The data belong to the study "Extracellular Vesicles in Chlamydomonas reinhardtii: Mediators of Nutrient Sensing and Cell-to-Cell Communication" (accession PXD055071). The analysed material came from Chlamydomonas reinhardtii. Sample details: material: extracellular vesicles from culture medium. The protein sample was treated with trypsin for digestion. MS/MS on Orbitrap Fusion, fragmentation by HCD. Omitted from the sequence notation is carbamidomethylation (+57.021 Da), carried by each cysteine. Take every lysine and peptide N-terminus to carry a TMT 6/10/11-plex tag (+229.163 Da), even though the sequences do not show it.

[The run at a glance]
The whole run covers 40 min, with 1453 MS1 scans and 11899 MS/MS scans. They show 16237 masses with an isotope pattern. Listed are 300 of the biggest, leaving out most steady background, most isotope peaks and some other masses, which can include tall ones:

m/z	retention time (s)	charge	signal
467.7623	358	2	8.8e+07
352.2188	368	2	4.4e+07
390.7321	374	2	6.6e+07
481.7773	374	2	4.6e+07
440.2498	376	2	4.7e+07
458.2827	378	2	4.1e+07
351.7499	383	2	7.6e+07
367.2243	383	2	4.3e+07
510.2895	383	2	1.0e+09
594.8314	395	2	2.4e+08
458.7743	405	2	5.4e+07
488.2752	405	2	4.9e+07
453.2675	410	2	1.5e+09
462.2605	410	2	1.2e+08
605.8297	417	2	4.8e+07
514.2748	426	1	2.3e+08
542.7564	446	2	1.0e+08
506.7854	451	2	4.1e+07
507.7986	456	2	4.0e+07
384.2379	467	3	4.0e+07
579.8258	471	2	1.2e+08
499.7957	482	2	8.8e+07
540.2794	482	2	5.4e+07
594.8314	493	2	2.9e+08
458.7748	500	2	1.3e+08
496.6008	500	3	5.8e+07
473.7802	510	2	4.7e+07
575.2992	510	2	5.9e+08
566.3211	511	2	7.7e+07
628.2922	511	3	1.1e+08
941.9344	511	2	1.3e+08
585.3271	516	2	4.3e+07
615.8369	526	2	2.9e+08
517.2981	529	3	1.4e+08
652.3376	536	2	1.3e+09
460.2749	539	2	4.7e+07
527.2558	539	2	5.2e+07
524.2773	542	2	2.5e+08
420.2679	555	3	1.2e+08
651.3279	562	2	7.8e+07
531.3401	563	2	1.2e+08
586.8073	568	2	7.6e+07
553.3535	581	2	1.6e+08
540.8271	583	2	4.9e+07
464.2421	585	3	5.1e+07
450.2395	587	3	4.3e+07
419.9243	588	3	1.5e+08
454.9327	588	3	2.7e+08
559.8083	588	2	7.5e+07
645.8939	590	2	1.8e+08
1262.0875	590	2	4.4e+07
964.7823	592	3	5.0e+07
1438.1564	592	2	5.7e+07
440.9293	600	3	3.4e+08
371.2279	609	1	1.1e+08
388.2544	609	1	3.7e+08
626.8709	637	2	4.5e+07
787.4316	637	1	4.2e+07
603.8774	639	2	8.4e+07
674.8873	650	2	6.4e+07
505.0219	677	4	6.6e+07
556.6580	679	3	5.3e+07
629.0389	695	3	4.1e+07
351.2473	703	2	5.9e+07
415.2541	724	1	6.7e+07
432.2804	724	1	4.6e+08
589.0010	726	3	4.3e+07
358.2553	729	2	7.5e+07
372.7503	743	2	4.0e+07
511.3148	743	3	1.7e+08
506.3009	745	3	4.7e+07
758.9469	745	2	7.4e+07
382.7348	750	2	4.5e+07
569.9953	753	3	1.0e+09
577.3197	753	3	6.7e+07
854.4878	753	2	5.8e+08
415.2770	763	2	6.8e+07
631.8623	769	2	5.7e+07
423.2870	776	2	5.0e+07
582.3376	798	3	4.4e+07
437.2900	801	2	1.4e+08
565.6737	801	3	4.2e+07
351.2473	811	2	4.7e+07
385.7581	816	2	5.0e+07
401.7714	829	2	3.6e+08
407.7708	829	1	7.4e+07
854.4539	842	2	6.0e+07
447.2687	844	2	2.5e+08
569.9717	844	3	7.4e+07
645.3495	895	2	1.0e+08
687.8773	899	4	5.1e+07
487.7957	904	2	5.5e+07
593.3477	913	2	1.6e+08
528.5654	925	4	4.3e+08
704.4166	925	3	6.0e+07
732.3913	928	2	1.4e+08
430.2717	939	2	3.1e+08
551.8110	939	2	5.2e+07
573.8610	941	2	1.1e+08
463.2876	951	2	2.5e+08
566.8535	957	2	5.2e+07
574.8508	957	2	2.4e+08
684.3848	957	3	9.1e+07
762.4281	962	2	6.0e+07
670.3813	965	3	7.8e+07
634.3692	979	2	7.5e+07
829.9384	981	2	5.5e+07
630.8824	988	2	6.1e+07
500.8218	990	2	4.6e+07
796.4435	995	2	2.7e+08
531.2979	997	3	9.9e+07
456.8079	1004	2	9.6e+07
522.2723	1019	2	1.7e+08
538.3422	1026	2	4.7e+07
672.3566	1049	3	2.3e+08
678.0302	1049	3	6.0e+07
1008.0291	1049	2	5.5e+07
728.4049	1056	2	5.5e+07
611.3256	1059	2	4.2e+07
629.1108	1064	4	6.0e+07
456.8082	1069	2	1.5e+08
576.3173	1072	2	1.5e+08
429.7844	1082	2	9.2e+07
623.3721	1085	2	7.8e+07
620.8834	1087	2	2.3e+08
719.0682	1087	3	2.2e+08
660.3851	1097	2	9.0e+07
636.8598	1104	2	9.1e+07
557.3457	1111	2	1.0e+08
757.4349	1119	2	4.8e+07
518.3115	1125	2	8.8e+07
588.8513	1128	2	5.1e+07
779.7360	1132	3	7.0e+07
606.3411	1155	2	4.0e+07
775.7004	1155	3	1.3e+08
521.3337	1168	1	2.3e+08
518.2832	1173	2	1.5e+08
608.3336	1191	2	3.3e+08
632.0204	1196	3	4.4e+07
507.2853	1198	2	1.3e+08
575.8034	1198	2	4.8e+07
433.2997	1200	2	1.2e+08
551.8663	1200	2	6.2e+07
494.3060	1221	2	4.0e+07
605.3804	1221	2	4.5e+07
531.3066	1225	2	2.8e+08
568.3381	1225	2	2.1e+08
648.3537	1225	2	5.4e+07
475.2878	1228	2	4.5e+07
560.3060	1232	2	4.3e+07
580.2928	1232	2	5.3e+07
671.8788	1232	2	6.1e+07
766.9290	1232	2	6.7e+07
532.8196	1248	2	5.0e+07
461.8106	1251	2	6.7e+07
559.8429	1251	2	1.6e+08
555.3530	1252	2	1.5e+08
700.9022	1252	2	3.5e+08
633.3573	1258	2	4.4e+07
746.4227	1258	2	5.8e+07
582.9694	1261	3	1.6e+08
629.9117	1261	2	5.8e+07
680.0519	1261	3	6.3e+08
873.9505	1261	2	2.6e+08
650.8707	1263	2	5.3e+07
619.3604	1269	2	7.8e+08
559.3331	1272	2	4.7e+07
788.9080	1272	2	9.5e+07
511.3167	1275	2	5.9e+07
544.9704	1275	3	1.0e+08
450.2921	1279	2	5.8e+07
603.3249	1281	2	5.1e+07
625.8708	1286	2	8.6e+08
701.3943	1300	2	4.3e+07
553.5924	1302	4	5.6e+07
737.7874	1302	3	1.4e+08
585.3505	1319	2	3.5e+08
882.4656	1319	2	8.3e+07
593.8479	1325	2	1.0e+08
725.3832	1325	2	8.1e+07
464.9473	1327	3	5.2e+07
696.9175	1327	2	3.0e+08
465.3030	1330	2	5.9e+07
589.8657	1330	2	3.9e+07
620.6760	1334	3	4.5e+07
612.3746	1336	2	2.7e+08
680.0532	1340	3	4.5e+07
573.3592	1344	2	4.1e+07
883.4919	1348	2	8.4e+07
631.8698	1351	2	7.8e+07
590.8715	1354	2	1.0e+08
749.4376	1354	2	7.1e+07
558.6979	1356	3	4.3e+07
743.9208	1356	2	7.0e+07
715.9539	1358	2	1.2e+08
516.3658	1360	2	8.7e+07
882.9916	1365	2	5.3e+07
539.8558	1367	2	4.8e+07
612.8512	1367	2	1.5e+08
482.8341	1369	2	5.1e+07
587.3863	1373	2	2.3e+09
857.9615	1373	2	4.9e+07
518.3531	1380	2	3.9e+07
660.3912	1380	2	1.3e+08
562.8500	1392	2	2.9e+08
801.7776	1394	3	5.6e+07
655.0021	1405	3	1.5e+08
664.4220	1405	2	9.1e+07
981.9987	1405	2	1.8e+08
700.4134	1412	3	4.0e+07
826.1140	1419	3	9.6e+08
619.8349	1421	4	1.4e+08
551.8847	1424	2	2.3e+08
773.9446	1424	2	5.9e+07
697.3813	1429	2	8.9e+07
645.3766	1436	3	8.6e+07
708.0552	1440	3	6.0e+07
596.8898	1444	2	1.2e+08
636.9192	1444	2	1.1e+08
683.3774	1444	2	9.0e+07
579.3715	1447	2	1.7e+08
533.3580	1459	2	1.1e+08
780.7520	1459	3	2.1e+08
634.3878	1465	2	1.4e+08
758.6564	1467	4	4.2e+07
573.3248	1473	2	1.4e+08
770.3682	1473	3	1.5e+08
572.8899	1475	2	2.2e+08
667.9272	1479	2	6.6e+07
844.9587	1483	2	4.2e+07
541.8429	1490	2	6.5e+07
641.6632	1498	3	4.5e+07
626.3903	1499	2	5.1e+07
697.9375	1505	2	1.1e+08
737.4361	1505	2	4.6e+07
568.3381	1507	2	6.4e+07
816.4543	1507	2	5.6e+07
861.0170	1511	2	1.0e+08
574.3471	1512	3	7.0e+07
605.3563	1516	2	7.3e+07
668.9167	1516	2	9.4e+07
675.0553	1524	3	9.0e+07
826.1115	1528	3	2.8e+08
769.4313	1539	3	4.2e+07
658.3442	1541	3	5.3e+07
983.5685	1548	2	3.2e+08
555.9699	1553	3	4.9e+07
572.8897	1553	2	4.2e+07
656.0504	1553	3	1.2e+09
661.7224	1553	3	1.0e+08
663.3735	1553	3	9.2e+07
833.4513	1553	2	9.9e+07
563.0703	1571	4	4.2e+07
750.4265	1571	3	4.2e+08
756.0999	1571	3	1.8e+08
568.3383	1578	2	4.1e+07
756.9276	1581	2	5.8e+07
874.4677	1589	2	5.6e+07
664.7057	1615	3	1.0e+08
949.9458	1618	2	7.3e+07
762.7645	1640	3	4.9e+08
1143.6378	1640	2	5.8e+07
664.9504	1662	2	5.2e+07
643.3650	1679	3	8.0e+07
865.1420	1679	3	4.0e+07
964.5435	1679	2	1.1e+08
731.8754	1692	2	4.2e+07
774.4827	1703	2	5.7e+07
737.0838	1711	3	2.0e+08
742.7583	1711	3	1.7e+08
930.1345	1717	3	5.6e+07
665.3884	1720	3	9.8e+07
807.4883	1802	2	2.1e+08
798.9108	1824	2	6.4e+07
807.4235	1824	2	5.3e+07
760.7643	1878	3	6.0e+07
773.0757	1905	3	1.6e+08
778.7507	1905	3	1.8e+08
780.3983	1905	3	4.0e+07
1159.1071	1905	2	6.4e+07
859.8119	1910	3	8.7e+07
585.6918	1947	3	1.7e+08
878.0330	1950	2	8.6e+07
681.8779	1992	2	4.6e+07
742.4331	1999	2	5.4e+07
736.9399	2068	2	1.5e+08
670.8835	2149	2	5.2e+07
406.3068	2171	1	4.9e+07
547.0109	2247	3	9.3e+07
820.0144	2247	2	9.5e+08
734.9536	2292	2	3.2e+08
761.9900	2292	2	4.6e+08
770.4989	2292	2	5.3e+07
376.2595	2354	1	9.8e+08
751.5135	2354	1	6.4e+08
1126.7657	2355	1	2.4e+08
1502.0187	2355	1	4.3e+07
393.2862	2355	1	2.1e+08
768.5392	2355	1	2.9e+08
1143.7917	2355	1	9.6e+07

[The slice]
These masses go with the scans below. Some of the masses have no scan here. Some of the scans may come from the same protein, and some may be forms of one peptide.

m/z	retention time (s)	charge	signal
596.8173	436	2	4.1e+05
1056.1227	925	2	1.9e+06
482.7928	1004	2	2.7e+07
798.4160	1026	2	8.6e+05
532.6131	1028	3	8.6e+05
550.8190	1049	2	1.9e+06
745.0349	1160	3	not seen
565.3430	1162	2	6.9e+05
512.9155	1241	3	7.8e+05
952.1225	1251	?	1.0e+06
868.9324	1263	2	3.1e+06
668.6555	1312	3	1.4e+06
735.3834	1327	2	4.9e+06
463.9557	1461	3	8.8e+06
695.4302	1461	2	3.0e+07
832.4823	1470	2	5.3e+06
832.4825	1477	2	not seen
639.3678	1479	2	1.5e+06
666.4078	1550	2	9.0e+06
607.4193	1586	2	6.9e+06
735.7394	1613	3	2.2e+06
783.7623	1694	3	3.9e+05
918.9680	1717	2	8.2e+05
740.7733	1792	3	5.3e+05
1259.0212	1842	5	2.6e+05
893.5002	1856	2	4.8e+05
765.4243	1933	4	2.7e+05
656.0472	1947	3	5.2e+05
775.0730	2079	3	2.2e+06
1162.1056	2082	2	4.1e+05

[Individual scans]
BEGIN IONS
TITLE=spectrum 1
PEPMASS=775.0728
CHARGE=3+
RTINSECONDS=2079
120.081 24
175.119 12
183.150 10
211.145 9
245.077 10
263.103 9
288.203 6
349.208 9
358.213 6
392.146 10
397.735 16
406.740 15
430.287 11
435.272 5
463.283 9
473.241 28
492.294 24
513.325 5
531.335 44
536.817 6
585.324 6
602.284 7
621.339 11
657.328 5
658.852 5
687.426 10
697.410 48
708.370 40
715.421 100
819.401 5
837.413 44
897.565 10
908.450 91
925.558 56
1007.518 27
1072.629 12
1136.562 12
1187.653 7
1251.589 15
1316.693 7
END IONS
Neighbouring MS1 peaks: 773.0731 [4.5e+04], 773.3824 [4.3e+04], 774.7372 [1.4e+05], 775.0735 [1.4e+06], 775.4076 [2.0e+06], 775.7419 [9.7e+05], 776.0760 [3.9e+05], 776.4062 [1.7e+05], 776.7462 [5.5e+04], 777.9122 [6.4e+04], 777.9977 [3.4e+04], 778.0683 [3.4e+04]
Best match: TVTPSPLFDEVAESEGFIR, 0.99
Ion assignments: 175.12 y1 | 288.20 y2 | 435.27 y3 | 492.29 y4 | 621.34 y5 | 708.37 y6 | 837.41 y7 | 908.45 y8 | 1007.52 y9 | 1136.56 y10 | 1251.59 y11 | 430.29 b2 | 531.34 b3 | 715.42 b5 | 925.56 b7 | 1072.63 b8 | 1187.65 b9 | 1316.69 b10 | 819.40 y7-H2O | 513.33 b3-H2O | 697.41 b5-H2O | 687.43 a5 | 897.57 a7 | 183.15 internal PL-CO | 211.15 internal PL | 245.08 internal DE | 263.10 internal FD | 358.21 internal PLF | 392.15 internal FDE | 473.24 internal PLFD | 602.28 internal PLFDE | 657.33 internal PSPLFD | 120.08 immonium F

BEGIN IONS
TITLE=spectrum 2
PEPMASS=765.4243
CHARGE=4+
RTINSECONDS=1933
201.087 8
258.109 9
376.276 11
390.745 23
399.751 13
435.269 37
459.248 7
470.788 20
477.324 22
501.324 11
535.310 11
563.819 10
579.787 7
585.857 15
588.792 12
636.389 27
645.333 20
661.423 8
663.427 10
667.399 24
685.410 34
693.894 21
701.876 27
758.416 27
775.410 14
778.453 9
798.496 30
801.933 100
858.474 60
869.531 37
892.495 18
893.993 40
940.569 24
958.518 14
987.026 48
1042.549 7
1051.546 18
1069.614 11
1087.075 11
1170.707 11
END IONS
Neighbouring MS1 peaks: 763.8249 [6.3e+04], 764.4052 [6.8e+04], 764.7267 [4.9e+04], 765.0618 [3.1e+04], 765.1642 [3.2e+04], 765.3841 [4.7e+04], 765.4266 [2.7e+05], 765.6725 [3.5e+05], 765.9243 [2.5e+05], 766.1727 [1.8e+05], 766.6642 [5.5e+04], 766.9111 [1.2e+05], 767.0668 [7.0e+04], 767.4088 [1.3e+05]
Best match: no peptide assigned

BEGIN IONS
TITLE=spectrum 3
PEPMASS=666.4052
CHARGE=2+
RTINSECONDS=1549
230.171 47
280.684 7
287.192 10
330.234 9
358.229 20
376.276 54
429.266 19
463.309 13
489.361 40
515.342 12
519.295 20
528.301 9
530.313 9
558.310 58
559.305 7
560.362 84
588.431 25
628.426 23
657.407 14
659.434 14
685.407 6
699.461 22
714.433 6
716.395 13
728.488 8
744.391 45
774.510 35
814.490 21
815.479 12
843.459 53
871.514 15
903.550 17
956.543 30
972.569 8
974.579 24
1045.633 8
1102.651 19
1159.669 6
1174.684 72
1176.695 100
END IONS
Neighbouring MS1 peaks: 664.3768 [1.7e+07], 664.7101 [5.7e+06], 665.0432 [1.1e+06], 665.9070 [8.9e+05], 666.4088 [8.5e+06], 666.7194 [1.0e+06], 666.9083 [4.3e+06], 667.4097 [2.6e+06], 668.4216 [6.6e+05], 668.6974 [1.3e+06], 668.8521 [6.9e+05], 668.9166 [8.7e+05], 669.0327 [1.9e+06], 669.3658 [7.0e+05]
Best match: GAAEWVLK, 0.90
Ion assignments: 376.28 y1 | 489.36 y2 | 588.43 y3 | 774.51 y4 | 903.55 y5 | 1045.63 y7 | 287.19 b1 | 358.23 b2 | 429.27 b3 | 558.31 b4 | 744.39 b5 | 843.46 b6 | 956.54 b7 | 330.23 a2 | 530.31 a4 | 716.40 a5 | 657.41 precursor-H2O²⁺ | 230.17 cleaved tag

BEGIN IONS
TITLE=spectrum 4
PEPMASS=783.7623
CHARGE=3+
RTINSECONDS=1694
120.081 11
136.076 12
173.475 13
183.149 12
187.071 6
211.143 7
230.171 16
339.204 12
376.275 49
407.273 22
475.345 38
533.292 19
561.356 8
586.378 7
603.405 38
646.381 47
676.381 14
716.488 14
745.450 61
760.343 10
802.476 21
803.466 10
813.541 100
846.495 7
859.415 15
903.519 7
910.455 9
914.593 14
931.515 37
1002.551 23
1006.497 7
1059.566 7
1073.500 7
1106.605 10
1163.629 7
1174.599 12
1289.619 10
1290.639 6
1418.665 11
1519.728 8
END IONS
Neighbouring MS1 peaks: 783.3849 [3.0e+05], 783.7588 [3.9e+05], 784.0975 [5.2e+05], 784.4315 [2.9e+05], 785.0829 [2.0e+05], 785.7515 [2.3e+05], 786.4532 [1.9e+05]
Best match: TMALVGEAGDDETP[Oxidation]LQVK via the M+1 peak, 0.80
Ion assignments: 376.28 y1 | 475.35 y2 | 603.41 y3 | 716.49 y4 | 533.29 b3 | 646.38 b4 | 745.45 b5 | 802.48 b6 | 931.52 b7 | 1002.55 b8 | 1059.57 b9 | 1174.60 b10 | 1289.62 b11 | 1418.67 b12 | 1519.73 b13 | 586.38 y3-NH3 | 903.52 a7 | 187.07 internal GE | 230.17 cleaved tag

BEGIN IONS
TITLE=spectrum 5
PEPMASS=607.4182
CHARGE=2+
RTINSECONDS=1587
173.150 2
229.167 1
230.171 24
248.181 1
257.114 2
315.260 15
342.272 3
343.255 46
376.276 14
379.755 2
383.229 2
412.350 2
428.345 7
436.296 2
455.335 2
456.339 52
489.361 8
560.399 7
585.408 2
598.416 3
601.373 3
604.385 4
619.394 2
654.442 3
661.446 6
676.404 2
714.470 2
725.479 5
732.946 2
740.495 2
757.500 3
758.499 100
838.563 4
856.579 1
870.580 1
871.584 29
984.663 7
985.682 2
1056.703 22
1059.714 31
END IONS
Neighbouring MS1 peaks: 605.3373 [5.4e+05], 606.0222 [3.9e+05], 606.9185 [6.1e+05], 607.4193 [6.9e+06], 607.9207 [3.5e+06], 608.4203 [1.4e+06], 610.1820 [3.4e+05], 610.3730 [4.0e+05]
Best match: IIPTALK, 0.99
Ion assignments: 376.28 y1 | 489.36 y2 | 560.40 y3 | 661.45 y4 | 758.50 y5 | 379.76 y5²⁺ | 871.58 y6 | 436.30 y6²⁺ | 343.26 b1 | 456.34 b2 | 654.44 b4 | 725.48 b5 | 838.56 b6 | 740.50 y5-H2O | 315.26 a1 | 428.35 a2 | 598.42 precursor-H2O²⁺ | 383.23 internal IPTA | 230.17 cleaved tag

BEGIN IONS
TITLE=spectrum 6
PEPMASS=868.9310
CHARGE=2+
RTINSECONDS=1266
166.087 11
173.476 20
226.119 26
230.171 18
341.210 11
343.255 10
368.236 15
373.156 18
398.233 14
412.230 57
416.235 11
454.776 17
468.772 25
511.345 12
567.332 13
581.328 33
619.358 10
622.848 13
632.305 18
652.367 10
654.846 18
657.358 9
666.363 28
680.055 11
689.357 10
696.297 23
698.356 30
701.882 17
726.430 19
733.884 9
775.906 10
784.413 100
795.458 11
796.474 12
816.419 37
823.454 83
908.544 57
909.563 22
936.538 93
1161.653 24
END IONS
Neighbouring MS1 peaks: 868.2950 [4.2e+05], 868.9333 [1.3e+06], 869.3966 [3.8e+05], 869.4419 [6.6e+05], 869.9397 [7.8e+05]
Best match: not identified

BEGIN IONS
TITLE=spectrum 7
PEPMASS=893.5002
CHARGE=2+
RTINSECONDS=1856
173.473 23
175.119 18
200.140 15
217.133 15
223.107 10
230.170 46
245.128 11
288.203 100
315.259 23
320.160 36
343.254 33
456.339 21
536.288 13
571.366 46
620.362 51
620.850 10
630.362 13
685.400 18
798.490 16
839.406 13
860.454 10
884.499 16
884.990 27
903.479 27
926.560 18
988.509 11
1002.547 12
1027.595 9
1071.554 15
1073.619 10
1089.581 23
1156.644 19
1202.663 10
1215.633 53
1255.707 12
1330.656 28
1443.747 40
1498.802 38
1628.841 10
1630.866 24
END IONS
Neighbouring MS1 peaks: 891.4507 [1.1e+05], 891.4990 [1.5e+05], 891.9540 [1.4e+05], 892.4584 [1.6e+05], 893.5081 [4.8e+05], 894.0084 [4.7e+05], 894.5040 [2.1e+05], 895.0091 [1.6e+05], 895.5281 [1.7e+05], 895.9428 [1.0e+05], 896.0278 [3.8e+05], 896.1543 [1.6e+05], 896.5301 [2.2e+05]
Best match: IIDNLQTEVQDLR, 0.99
Ion assignments: 175.12 y1 | 288.20 y2 | 630.36 y5 | 860.45 y7 | 988.51 y8 | 1215.63 y10 | 1330.66 y11 | 1443.75 y12 | 343.25 b1 | 456.34 b2 | 571.37 b3 | 685.40 b4 | 798.49 b5 | 926.56 b6 | 1027.60 b7 | 1156.64 b8 | 1255.71 b9 | 1498.80 b11 | 315.26 a1 | 884.50 precursor-H2O²⁺ | 884.99 precursor-NH3²⁺ | 230.17 cleaved tag

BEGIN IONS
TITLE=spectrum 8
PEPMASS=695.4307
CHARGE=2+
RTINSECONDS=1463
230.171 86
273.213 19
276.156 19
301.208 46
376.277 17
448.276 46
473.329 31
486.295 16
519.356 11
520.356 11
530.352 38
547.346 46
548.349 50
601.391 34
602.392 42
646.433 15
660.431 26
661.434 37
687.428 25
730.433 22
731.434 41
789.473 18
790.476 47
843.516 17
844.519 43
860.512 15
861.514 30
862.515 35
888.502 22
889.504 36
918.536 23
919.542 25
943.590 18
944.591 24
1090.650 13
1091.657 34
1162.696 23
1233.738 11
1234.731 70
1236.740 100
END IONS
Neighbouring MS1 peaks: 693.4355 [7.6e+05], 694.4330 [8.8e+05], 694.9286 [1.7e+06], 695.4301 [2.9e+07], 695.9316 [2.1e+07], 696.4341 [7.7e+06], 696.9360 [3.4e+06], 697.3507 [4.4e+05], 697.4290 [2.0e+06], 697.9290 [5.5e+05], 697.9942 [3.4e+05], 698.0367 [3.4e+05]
Best match: AFVIEAGPK, 0.99
Ion assignments: 376.28 y1 | 473.33 y2 | 530.35 y3 | 601.39 y4 | 730.43 y5 | 843.52 y6 | 301.21 b1 | 448.28 b2 | 547.35 b3 | 660.43 b4 | 789.47 b5 | 860.51 b6 | 273.21 a1 | 519.36 a3 | 230.17 cleaved tag

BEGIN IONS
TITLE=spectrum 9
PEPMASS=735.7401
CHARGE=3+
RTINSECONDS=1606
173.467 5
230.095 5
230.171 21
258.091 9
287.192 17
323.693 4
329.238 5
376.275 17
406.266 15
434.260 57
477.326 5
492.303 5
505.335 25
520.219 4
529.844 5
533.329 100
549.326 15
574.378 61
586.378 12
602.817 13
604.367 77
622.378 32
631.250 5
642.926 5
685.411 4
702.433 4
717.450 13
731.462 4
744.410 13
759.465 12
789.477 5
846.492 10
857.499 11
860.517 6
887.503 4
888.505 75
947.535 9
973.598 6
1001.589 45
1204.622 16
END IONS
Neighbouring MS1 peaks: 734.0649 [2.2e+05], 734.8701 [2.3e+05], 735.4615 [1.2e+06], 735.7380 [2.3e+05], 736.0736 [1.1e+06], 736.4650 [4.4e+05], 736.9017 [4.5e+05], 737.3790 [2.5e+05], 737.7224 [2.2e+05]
Best match: VYGPIEIPCTGSQPTK, 0.99
Ion assignments: 376.28 y1 | 477.33 y2 | 574.38 y3 | 702.43 y4 | 789.48 y5 | 846.49 y6 | 947.54 y7 | 1204.62 y9 | 602.82 y9²⁺ | 329.24 b1 | 492.30 b2 | 549.33 b3 | 759.47 b5 | 888.51 b6 | 1001.59 b7 | 685.41 y4-NH3 | 731.46 a5 | 973.60 a7 | 631.25 internal PCTGSQ | 230.17 cleaved tag

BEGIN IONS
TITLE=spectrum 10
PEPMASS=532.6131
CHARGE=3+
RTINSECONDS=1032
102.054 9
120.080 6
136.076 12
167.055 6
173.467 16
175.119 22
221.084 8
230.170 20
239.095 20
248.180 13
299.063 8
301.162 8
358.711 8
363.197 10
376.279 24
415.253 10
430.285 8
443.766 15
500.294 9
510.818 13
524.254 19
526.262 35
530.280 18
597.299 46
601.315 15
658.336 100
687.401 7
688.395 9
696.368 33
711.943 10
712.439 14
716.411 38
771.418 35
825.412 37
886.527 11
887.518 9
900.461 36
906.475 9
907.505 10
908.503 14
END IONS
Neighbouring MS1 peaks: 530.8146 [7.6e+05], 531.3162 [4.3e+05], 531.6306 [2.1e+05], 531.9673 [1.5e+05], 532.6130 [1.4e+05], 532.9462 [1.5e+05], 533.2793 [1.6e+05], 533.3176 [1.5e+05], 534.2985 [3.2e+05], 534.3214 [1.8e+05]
Best match: GDAGAGLEVAYSTR, 0.99
Ion assignments: 175.12 y1 | 363.20 y3 | 526.26 y4 | 597.30 y5 | 696.37 y6 | 825.41 y7 | 530.28 b4 | 601.32 b5 | 658.34 b6 | 771.42 b7 | 900.46 b8 | 102.05 immonium E | 136.08 immonium Y | 230.17 cleaved tag

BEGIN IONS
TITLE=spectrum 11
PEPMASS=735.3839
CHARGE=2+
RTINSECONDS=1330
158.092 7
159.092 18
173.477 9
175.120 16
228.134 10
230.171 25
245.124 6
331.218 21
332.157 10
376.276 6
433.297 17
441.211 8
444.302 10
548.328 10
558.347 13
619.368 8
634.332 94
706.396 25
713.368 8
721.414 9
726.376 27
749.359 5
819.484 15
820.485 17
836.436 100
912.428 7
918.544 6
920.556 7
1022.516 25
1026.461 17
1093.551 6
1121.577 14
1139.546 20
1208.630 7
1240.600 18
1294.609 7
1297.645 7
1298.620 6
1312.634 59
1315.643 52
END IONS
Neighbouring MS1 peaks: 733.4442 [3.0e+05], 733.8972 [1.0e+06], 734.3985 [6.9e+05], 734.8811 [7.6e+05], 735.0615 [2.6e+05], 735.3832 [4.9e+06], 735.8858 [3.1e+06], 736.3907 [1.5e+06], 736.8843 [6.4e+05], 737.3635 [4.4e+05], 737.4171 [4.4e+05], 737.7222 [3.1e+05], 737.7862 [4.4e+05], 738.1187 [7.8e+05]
Best match: TINYDWVSSR, 0.99
Ion assignments: 175.12 y1 | 634.33 y5 | 749.36 y6 | 912.43 y7 | 1026.46 y8 | 1139.55 y9 | 331.22 b1 | 444.30 b2 | 558.35 b3 | 721.41 b4 | 836.44 b5 | 1022.52 b6 | 1121.58 b7 | 1208.63 b8 | 158.09 y1-NH3 | 245.12 y2-NH3 | 332.16 y3-NH3 | 726.38 precursor-H2O²⁺ | 228.13 internal IN | 159.09 immonium W | 230.17 cleaved tag

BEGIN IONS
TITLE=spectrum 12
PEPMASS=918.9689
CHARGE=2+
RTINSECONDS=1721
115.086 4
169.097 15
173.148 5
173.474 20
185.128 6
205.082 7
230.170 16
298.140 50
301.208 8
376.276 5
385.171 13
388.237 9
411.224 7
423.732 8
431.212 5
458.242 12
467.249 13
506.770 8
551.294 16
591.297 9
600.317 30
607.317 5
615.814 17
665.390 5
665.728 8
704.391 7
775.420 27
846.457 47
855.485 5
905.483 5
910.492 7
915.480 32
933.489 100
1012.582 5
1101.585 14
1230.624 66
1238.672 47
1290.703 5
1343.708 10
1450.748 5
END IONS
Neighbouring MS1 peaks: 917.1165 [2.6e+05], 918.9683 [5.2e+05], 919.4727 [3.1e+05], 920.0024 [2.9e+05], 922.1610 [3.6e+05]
Best match: no peptide assigned

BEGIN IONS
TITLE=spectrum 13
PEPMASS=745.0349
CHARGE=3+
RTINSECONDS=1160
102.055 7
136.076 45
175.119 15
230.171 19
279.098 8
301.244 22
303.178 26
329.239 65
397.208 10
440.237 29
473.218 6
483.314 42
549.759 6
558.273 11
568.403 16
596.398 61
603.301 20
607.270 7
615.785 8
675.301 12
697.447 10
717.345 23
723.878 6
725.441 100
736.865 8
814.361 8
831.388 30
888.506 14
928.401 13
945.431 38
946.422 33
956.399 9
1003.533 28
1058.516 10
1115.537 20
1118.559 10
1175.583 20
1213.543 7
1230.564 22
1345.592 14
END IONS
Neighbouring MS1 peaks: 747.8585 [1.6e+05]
Best match: VPGIEYDN[Deamidated]GLNNNYHQR, 0.99
Ion assignments: 175.12 y1 | 303.18 y2 | 440.24 y3 | 603.30 y4 | 717.35 y5 | 831.39 y6 | 945.43 y7 | 473.22 y7²⁺ | 1058.52 y8 | 1115.54 y9 | 558.27 y9²⁺ | 1230.56 y10 | 615.79 y10²⁺ | 1345.59 y11 | 329.24 b1 | 483.31 b3 | 596.40 b4 | 725.44 b5 | 888.51 b6 | 1003.53 b7 | 1118.56 b8 | 1175.58 b9 | 814.36 y6-NH3 | 928.40 y7-NH3 | 549.76 y9-NH3²⁺ | 1213.54 y10-NH3 | 607.27 y10-NH3²⁺ | 301.24 a1 | 568.40 a4 | 697.45 a5 | 279.10 internal YD | 397.21 internal PGIE | 675.30 internal PGIEYD | 102.06 immonium E | 136.08 immonium Y | 230.17 cleaved tag

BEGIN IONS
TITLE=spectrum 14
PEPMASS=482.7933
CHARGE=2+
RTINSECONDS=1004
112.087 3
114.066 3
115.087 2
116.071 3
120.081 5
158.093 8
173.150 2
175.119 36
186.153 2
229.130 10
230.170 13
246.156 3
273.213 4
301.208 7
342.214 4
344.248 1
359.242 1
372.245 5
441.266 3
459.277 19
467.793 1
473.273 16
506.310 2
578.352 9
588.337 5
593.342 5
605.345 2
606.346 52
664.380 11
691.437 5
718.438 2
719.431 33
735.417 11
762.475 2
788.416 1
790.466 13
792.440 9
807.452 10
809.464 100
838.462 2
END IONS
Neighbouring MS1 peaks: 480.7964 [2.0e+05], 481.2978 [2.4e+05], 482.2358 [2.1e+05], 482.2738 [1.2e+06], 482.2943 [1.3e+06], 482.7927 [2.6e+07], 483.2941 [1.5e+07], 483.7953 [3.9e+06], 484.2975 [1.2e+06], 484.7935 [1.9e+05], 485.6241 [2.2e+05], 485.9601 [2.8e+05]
Best match: AASFLAR, 0.99
Ion assignments: 175.12 y1 | 246.16 y2 | 359.24 y3 | 506.31 y4 | 593.34 y5 | 664.38 y6 | 301.21 b1 | 372.25 b2 | 459.28 b3 | 606.35 b4 | 719.43 b5 | 790.47 b6 | 158.09 y1-NH3 | 229.13 y2-NH3 | 342.21 y3-NH3 | 441.27 b3-H2O | 588.34 b4-H2O | 273.21 a1 | 344.25 a2 | 578.35 a4 | 691.44 a5 | 762.48 a6 | 112.09 immonium R-NH3 | 120.08 immonium F | 230.17 cleaved tag

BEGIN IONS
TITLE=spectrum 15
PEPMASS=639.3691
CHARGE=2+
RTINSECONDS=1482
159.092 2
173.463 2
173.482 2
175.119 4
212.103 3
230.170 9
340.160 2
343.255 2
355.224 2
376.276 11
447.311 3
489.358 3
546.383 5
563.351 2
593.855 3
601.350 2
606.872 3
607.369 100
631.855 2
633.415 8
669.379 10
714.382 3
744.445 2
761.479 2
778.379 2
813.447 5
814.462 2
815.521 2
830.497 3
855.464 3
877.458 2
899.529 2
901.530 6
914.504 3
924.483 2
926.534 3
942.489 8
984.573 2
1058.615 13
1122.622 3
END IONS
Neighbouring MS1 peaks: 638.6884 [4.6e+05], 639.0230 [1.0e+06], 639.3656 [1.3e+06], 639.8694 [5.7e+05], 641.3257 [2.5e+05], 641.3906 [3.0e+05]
Best match: M[Oxidation]AGMAAVLLR, 0.90
Ion assignments: 175.12 y1 | 830.50 y8 | 901.53 y9 | 778.38 b6 | 714.38 b6-CH4SO | 813.45 b7-CH4SO | 926.53 b8-CH4SO | 607.37 precursor-CH4SO²⁺ | 230.17 cleaved tag

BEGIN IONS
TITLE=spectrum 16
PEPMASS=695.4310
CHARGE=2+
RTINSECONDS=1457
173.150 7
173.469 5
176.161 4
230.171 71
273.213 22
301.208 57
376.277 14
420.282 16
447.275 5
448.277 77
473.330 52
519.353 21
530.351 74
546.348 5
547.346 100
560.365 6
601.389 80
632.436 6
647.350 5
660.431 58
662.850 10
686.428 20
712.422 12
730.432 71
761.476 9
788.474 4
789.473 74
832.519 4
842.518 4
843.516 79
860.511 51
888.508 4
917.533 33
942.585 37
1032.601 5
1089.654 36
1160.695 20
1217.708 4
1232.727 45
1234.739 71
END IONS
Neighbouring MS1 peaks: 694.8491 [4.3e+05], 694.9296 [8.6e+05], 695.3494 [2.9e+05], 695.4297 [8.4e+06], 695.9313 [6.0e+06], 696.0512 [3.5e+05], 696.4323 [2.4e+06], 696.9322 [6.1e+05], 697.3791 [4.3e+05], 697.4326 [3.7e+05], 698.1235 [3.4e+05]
The same precursor as scan 8 and at about the same time. The peaks in common include that scan's b5, b6, y1, y2, y3, y4, y5 and y6.
Best match: AFVIEAGPK, 0.99
Ion assignments: 376.28 y1 | 473.33 y2 | 530.35 y3 | 601.39 y4 | 730.43 y5 | 843.52 y6 | 942.59 y7 | 1089.65 y8 | 301.21 b1 | 448.28 b2 | 547.35 b3 | 660.43 b4 | 789.47 b5 | 860.51 b6 | 917.53 b7 | 712.42 y5-H2O | 273.21 a1 | 420.28 a2 | 519.35 a3 | 632.44 a4 | 761.48 a5 | 832.52 a6 | 686.43 precursor-H2O²⁺ | 230.17 cleaved tag

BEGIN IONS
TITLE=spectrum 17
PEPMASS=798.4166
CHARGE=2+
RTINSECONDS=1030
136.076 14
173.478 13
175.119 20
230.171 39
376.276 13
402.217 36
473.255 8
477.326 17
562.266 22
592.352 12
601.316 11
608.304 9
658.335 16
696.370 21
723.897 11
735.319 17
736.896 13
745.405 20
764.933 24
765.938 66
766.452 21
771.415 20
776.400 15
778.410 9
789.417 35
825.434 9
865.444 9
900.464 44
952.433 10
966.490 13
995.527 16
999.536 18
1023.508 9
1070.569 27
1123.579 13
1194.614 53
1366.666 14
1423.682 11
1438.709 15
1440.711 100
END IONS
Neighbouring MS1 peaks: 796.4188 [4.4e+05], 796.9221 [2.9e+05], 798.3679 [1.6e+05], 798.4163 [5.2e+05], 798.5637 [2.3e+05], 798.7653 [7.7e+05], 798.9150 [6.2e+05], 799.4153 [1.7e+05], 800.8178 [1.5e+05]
The same neutral mass as scan 10, at another charge and at about the same time. The peaks in common include that scan's b5, b6, b7, b8, y1 and y6.
Best match: GDAGAGLEVAYSTR, 0.99
Ion assignments: 175.12 y1 | 696.37 y6 | 995.53 y9 | 1123.58 y11 | 1194.61 y12 | 402.22 b2 | 473.26 b3 | 601.32 b5 | 658.34 b6 | 771.42 b7 | 900.46 b8 | 999.54 b9 | 1070.57 b10 | 789.42 precursor-H2O²⁺ | 136.08 immonium Y | 230.17 cleaved tag

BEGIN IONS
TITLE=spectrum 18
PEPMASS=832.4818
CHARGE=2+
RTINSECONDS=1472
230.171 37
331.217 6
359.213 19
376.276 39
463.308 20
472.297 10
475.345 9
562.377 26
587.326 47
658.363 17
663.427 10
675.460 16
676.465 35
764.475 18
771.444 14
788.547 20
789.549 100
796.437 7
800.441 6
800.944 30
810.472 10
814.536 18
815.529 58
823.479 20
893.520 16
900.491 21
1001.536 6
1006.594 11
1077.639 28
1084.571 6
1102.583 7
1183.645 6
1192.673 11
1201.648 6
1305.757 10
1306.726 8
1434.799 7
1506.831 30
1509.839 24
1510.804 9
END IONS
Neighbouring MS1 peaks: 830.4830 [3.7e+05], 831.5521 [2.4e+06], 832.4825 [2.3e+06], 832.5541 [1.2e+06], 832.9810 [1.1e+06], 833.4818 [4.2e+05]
Best match: ELDALETTVSK, 0.99
Ion assignments: 376.28 y1 | 463.31 y2 | 562.38 y3 | 663.43 y4 | 764.48 y5 | 893.52 y6 | 1006.59 y7 | 1077.64 y8 | 1192.67 y9 | 1305.76 y10 | 359.21 b1 | 472.30 b2 | 587.33 b3 | 658.36 b4 | 771.44 b5 | 900.49 b6 | 1001.54 b7 | 1102.58 b8 | 1201.65 b9 | 1084.57 b8-H2O | 1183.65 b9-H2O | 331.22 a1 | 823.48 precursor-H2O²⁺ | 230.17 cleaved tag

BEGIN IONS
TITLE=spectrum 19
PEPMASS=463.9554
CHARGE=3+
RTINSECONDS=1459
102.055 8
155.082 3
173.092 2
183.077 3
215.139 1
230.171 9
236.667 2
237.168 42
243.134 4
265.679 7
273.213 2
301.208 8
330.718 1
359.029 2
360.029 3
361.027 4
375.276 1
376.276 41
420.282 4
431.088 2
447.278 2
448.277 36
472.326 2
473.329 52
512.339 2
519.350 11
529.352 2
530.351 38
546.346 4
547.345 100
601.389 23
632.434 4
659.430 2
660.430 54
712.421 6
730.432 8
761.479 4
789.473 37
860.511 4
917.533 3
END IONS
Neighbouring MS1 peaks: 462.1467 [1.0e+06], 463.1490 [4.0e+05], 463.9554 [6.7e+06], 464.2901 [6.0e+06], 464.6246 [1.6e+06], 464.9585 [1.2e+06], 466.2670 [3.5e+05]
The same neutral mass as scan 8, at another charge and at about the same time. Shared peaks include scan 8's b4, b5, b6, y1, y2, y3, y4 and y5.
Best match: AFVIEAGPK, 0.99
Ion assignments: 376.28 y1 | 473.33 y2 | 237.17 y2²⁺ | 530.35 y3 | 265.68 y3²⁺ | 601.39 y4 | 730.43 y5 | 301.21 b1 | 448.28 b2 | 547.35 b3 | 660.43 b4 | 789.47 b5 | 860.51 b6 | 917.53 b7 | 512.34 y3-H2O | 712.42 y5-H2O | 273.21 a1 | 420.28 a2 | 519.35 a3 | 632.43 a4 | 761.48 a5 | 155.08 internal GP | 215.14 internal IE-CO | 243.13 internal IE | 102.06 immonium E | 230.17 cleaved tag

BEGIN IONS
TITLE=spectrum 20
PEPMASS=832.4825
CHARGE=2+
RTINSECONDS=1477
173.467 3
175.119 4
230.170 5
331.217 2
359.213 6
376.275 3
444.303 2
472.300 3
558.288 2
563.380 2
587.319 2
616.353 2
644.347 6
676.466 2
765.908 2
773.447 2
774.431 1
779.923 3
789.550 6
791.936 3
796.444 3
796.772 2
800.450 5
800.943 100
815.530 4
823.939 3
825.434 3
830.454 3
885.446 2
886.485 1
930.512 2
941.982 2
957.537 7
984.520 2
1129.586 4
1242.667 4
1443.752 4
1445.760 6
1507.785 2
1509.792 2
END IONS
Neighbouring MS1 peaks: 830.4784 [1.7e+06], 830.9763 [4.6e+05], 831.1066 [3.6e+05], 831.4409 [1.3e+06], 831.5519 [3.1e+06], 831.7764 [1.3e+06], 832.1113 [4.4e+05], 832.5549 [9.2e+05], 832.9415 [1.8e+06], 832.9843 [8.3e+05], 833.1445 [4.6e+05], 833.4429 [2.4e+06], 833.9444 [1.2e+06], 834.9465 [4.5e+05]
The same precursor as scan 18 and at about the same time. The peaks in common include scan 18's b1, b2, b3 and y1.
Best match: ELDALETTVSK, 0.90
Ion assignments: 376.28 y1 | 359.21 b1 | 472.30 b2 | 587.32 b3 | 331.22 a1 | 444.30 a2 | 230.17 cleaved tag

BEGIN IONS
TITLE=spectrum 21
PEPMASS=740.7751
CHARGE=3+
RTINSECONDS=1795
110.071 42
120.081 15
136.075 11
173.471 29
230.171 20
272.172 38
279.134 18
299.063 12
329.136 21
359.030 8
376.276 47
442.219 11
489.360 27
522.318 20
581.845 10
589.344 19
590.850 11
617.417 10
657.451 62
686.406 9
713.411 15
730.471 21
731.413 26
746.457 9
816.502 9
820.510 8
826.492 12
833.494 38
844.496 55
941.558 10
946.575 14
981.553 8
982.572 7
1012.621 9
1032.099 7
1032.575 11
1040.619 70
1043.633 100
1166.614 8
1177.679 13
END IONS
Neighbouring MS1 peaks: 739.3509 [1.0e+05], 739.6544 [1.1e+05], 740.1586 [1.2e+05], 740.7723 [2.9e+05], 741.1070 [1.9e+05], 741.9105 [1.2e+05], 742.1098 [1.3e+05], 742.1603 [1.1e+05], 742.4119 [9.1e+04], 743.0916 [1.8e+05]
Best match: LDVSSLPVHPLSEQIK, 0.99
Ion assignments: 376.28 y1 | 489.36 y2 | 617.42 y3 | 746.46 y4 | 833.49 y5 | 946.58 y6 | 1043.63 y7 | 522.32 y7²⁺ | 590.85 y8²⁺ | 731.41 b5 | 844.50 b6 | 941.56 b7 | 1040.62 b8 | 1177.68 b9 | 589.34 b9²⁺ | 581.85 y8-H2O²⁺ | 713.41 b5-H2O | 826.49 b6-H2O | 816.50 a6 | 1012.62 a8 | 110.07 immonium H | 230.17 cleaved tag

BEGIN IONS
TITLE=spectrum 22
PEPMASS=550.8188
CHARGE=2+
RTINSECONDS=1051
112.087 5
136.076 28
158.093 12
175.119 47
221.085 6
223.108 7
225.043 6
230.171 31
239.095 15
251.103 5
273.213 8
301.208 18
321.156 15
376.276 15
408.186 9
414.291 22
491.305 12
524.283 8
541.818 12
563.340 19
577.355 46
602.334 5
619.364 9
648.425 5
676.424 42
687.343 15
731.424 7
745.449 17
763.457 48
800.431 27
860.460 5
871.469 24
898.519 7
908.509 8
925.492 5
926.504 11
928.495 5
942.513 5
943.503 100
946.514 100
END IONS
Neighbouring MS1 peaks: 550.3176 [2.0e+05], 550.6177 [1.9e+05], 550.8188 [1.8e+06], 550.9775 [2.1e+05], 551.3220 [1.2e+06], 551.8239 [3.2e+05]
Best match: ALYVSYR, 0.99
Ion assignments: 175.12 y1 | 524.28 y4 | 687.34 y5 | 800.43 y6 | 301.21 b1 | 414.29 b2 | 577.36 b3 | 676.42 b4 | 763.46 b5 | 158.09 y1-NH3 | 321.16 y2-NH3 | 408.19 y3-NH3 | 745.45 b5-H2O | 908.51 b6-H2O | 273.21 a1 | 648.43 a4 | 541.82 precursor-H2O²⁺ | 223.11 internal SY-CO | 251.10 internal SY | 112.09 immonium R-NH3 | 136.08 immonium Y | 230.17 cleaved tag

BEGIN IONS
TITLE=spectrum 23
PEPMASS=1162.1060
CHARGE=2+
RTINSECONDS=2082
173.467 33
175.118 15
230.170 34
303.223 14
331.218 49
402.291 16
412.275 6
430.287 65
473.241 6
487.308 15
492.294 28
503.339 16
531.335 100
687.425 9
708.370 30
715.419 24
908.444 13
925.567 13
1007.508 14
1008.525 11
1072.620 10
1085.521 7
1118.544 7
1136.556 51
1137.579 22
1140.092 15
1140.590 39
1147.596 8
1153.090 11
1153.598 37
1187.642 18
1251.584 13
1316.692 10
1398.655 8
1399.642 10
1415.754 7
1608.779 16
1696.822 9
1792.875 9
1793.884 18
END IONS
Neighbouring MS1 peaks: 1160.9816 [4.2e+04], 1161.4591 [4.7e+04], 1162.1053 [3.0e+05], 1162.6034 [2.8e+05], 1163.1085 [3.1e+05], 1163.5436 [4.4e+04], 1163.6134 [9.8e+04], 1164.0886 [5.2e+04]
The same neutral mass as scan 1, at another charge and at about the same time. The peaks in common include that scan's b10, y1, y4, y6, y8, y9, y10 and y11.
Best match: TVTPSPLFDEVAESEGFIR, 0.99
Ion assignments: 175.12 y1 | 492.29 y4 | 708.37 y6 | 908.44 y8 | 1007.51 y9 | 1136.56 y10 | 1251.58 y11 | 1398.66 y12 | 1608.78 y14 | 1792.88 y16 | 331.22 b1 | 430.29 b2 | 531.34 b3 | 715.42 b5 | 925.57 b7 | 1072.62 b8 | 1187.64 b9 | 1316.69 b10 | 1415.75 b11 | 1118.54 y10-H2O | 412.28 b2-H2O | 303.22 a1 | 402.29 a2 | 503.34 a3 | 687.43 a5 | 1153.09 precursor-H2O²⁺ | 1153.60 precursor-NH3²⁺ | 473.24 internal PLFD | 230.17 cleaved tag | 1793.88 y16 iso1

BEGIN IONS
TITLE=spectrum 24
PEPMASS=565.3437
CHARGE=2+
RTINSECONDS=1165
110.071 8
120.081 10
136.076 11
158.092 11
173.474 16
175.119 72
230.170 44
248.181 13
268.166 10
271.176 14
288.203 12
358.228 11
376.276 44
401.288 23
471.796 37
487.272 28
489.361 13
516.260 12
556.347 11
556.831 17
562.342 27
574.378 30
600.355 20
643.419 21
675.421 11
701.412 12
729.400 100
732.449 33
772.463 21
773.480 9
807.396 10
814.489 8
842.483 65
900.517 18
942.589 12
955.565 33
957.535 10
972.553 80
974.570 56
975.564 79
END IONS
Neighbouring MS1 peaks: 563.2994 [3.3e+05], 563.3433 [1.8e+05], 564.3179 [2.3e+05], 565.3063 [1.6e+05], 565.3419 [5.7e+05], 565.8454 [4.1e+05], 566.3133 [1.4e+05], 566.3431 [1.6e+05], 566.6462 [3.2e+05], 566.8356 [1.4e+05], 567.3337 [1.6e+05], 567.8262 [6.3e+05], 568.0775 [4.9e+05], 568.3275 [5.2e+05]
Best match: QEIEILR, 0.90; alternatively QELELLR, 0.10
The sequence fits with Ile and with Leu.
Ion assignments (first sequence): 175.12 y1 | 288.20 y2 | 401.29 y3 | 643.42 y5 | 772.46 y6 | 358.23 b1 | 487.27 b2 | 600.36 b3 | 729.40 b4 | 842.48 b5 | 955.57 b6 | 158.09 y1-NH3 | 271.18 y2-NH3 | 814.49 a5 | 556.83 precursor-NH3²⁺ | 230.17 cleaved tag

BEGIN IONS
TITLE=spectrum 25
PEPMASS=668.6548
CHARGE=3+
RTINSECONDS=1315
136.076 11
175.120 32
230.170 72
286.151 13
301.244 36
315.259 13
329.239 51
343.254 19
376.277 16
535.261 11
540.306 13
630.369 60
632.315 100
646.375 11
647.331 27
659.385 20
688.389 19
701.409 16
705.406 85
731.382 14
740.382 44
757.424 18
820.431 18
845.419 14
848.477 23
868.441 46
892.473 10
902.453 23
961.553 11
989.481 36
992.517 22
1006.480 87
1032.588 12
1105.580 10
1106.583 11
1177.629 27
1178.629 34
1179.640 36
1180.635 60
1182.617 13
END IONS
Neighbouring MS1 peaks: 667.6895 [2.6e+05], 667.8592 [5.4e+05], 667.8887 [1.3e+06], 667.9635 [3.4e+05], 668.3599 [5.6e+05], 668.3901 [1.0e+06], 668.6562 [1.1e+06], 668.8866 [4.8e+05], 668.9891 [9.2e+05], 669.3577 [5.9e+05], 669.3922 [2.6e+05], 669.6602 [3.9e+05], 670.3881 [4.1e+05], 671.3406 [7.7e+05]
Best match: FYEAQM[Oxidation]SGNVPSWSR, 0.99
Ion assignments: 175.12 y1 | 535.26 y4 | 632.32 y5 | 731.38 y6 | 845.42 y7 | 902.45 y8 | 989.48 y9 | 540.31 b2 | 740.38 b4 | 868.44 b5 | 136.08 immonium Y | 230.17 cleaved tag

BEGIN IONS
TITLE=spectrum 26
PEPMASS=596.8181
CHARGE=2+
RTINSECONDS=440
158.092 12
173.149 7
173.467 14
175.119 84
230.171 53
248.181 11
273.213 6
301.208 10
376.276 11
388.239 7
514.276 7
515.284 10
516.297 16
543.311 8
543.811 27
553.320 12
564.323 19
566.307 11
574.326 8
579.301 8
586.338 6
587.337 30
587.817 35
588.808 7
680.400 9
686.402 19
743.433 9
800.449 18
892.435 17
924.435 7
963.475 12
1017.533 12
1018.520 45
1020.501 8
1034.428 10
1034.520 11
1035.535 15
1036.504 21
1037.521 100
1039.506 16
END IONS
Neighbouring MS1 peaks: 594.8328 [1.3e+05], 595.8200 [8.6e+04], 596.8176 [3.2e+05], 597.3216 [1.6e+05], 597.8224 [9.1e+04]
Best match: ASQAVGGW[Dioxidation]R, 0.90
Ion assignments: 175.12 y1 | 892.44 y8 | 301.21 b1 | 388.24 b2 | 516.30 b3 | 587.34 b4 | 686.40 b5 | 743.43 b6 | 800.45 b7 | 1018.52 b8 | 158.09 y1-NH3 | 273.21 a1 | 587.82 precursor-H2O²⁺ | 230.17 cleaved tag

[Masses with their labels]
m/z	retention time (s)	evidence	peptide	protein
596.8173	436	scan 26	ASQAVGGW[Dioxidation]R	Endoglucanase (A0A2K3CQY0)
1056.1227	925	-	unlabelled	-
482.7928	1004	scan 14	AASFLAR	Endoglucanase (A0A2K3CQY0)
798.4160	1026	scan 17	GDAGAGLEVAYSTR	Endoglucanase (A0A2K3CQY0)
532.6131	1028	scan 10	GDAGAGLEVAYSTR	Endoglucanase (A0A2K3CQY0)
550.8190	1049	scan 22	ALYVSYR	Peptidase M11 gametolysin domain-containing protein (A0A2K3DP12)
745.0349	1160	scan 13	VPGIEYDN[Deamidated]GLNNNYHQR	Peptidase M11 gametolysin domain-containing protein (A0A2K3DP12)
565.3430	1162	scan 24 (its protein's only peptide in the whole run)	QEIEILR	non-specific serine/threonine protein kinase (A0A2K3DFR1) (rests on one peptide)
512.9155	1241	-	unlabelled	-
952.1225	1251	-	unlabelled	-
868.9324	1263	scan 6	unlabelled	-
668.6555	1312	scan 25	FYEAQM[Oxidation]SGNVPSWSR	Endoglucanase (A0A2K3CQY0)
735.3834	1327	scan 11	TINYDWVSSR	Peptidase M11 gametolysin domain-containing protein (A0A2K3DP12)
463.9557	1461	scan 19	AFVIEAGPK	Calcium-transporting ATPase (A0A2K3D2Z5)
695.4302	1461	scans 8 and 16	AFVIEAGPK	Calcium-transporting ATPase (A0A2K3D2Z5)
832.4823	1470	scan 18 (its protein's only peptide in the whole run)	ELDALETTVSK	Sugar phosphate transporter domain-containing protein (A8HN02) (rests on one peptide)
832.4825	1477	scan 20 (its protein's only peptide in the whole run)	ELDALETTVSK	Sugar phosphate transporter domain-containing protein (A8HN02) (rests on one peptide)
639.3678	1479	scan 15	M[Oxidation]AGMAAVLLR	Endoglucanase (A0A2K3CQY0)
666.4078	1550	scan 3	GAAEWVLK	Calcium-transporting ATPase (A0A2K3D2Z5)
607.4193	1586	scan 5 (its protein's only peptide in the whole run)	IIPTALK	Uncharacterized protein (A8HSV0) (rests on one peptide)
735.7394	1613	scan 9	VYGPIEIPCTGSQPTK	Peptidase M11 gametolysin domain-containing protein (A0A2K3DP12)
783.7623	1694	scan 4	TMALVGEAGDDETP[Oxidation]LQVK via the M+1 peak (uncertain)	Calcium-transporting ATPase (A0A2K3D2Z5), if the peptide is right
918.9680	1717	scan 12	unlabelled	-
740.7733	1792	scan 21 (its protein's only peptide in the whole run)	LDVSSLPVHPLSEQIK	Right handed beta helix domain-containing protein (A0A2K3DCU8) (rests on one peptide)
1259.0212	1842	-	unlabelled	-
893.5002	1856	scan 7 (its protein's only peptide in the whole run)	IIDNLQTEVQDLR	Kinesin-like protein KIN-8B (A0A2K3D1C7) (rests on one peptide)
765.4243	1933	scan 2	unlabelled	-
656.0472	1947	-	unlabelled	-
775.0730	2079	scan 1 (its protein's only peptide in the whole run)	TVTPSPLFDEVAESEGFIR	Uncharacterized protein (A8HQ14) (rests on one peptide)
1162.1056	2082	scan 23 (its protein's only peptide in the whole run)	TVTPSPLFDEVAESEGFIR	Uncharacterized protein (A8HQ14) (rests on one peptide)

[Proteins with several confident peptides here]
- Scans 3, 8, 16 and 19: 2 peptides of Calcium-transporting ATPase (CHLRE_12g505350v5, A0A2K3D2Z5). These scans cover residues 428-436 and 499-506 of its 1127 residues. Scan 4 may belong here too.
- Scans 9, 11, 13 and 22: 4 peptides of Peptidase M11 gametolysin domain-containing protein (CHLRE_06g278165v5, A0A2K3DP12). These scans cover residues 262-271, 305-320, 530-536 and 539-555 of its 735 residues.
- Scans 10, 14, 15, 17, 25 and 26: 5 peptides of Endoglucanase (CHLRE_17g730550v5, A0A2K3CQY0). These scans cover residues 37-60, 224-230, 313-322 and 393-406 of its 814 residues.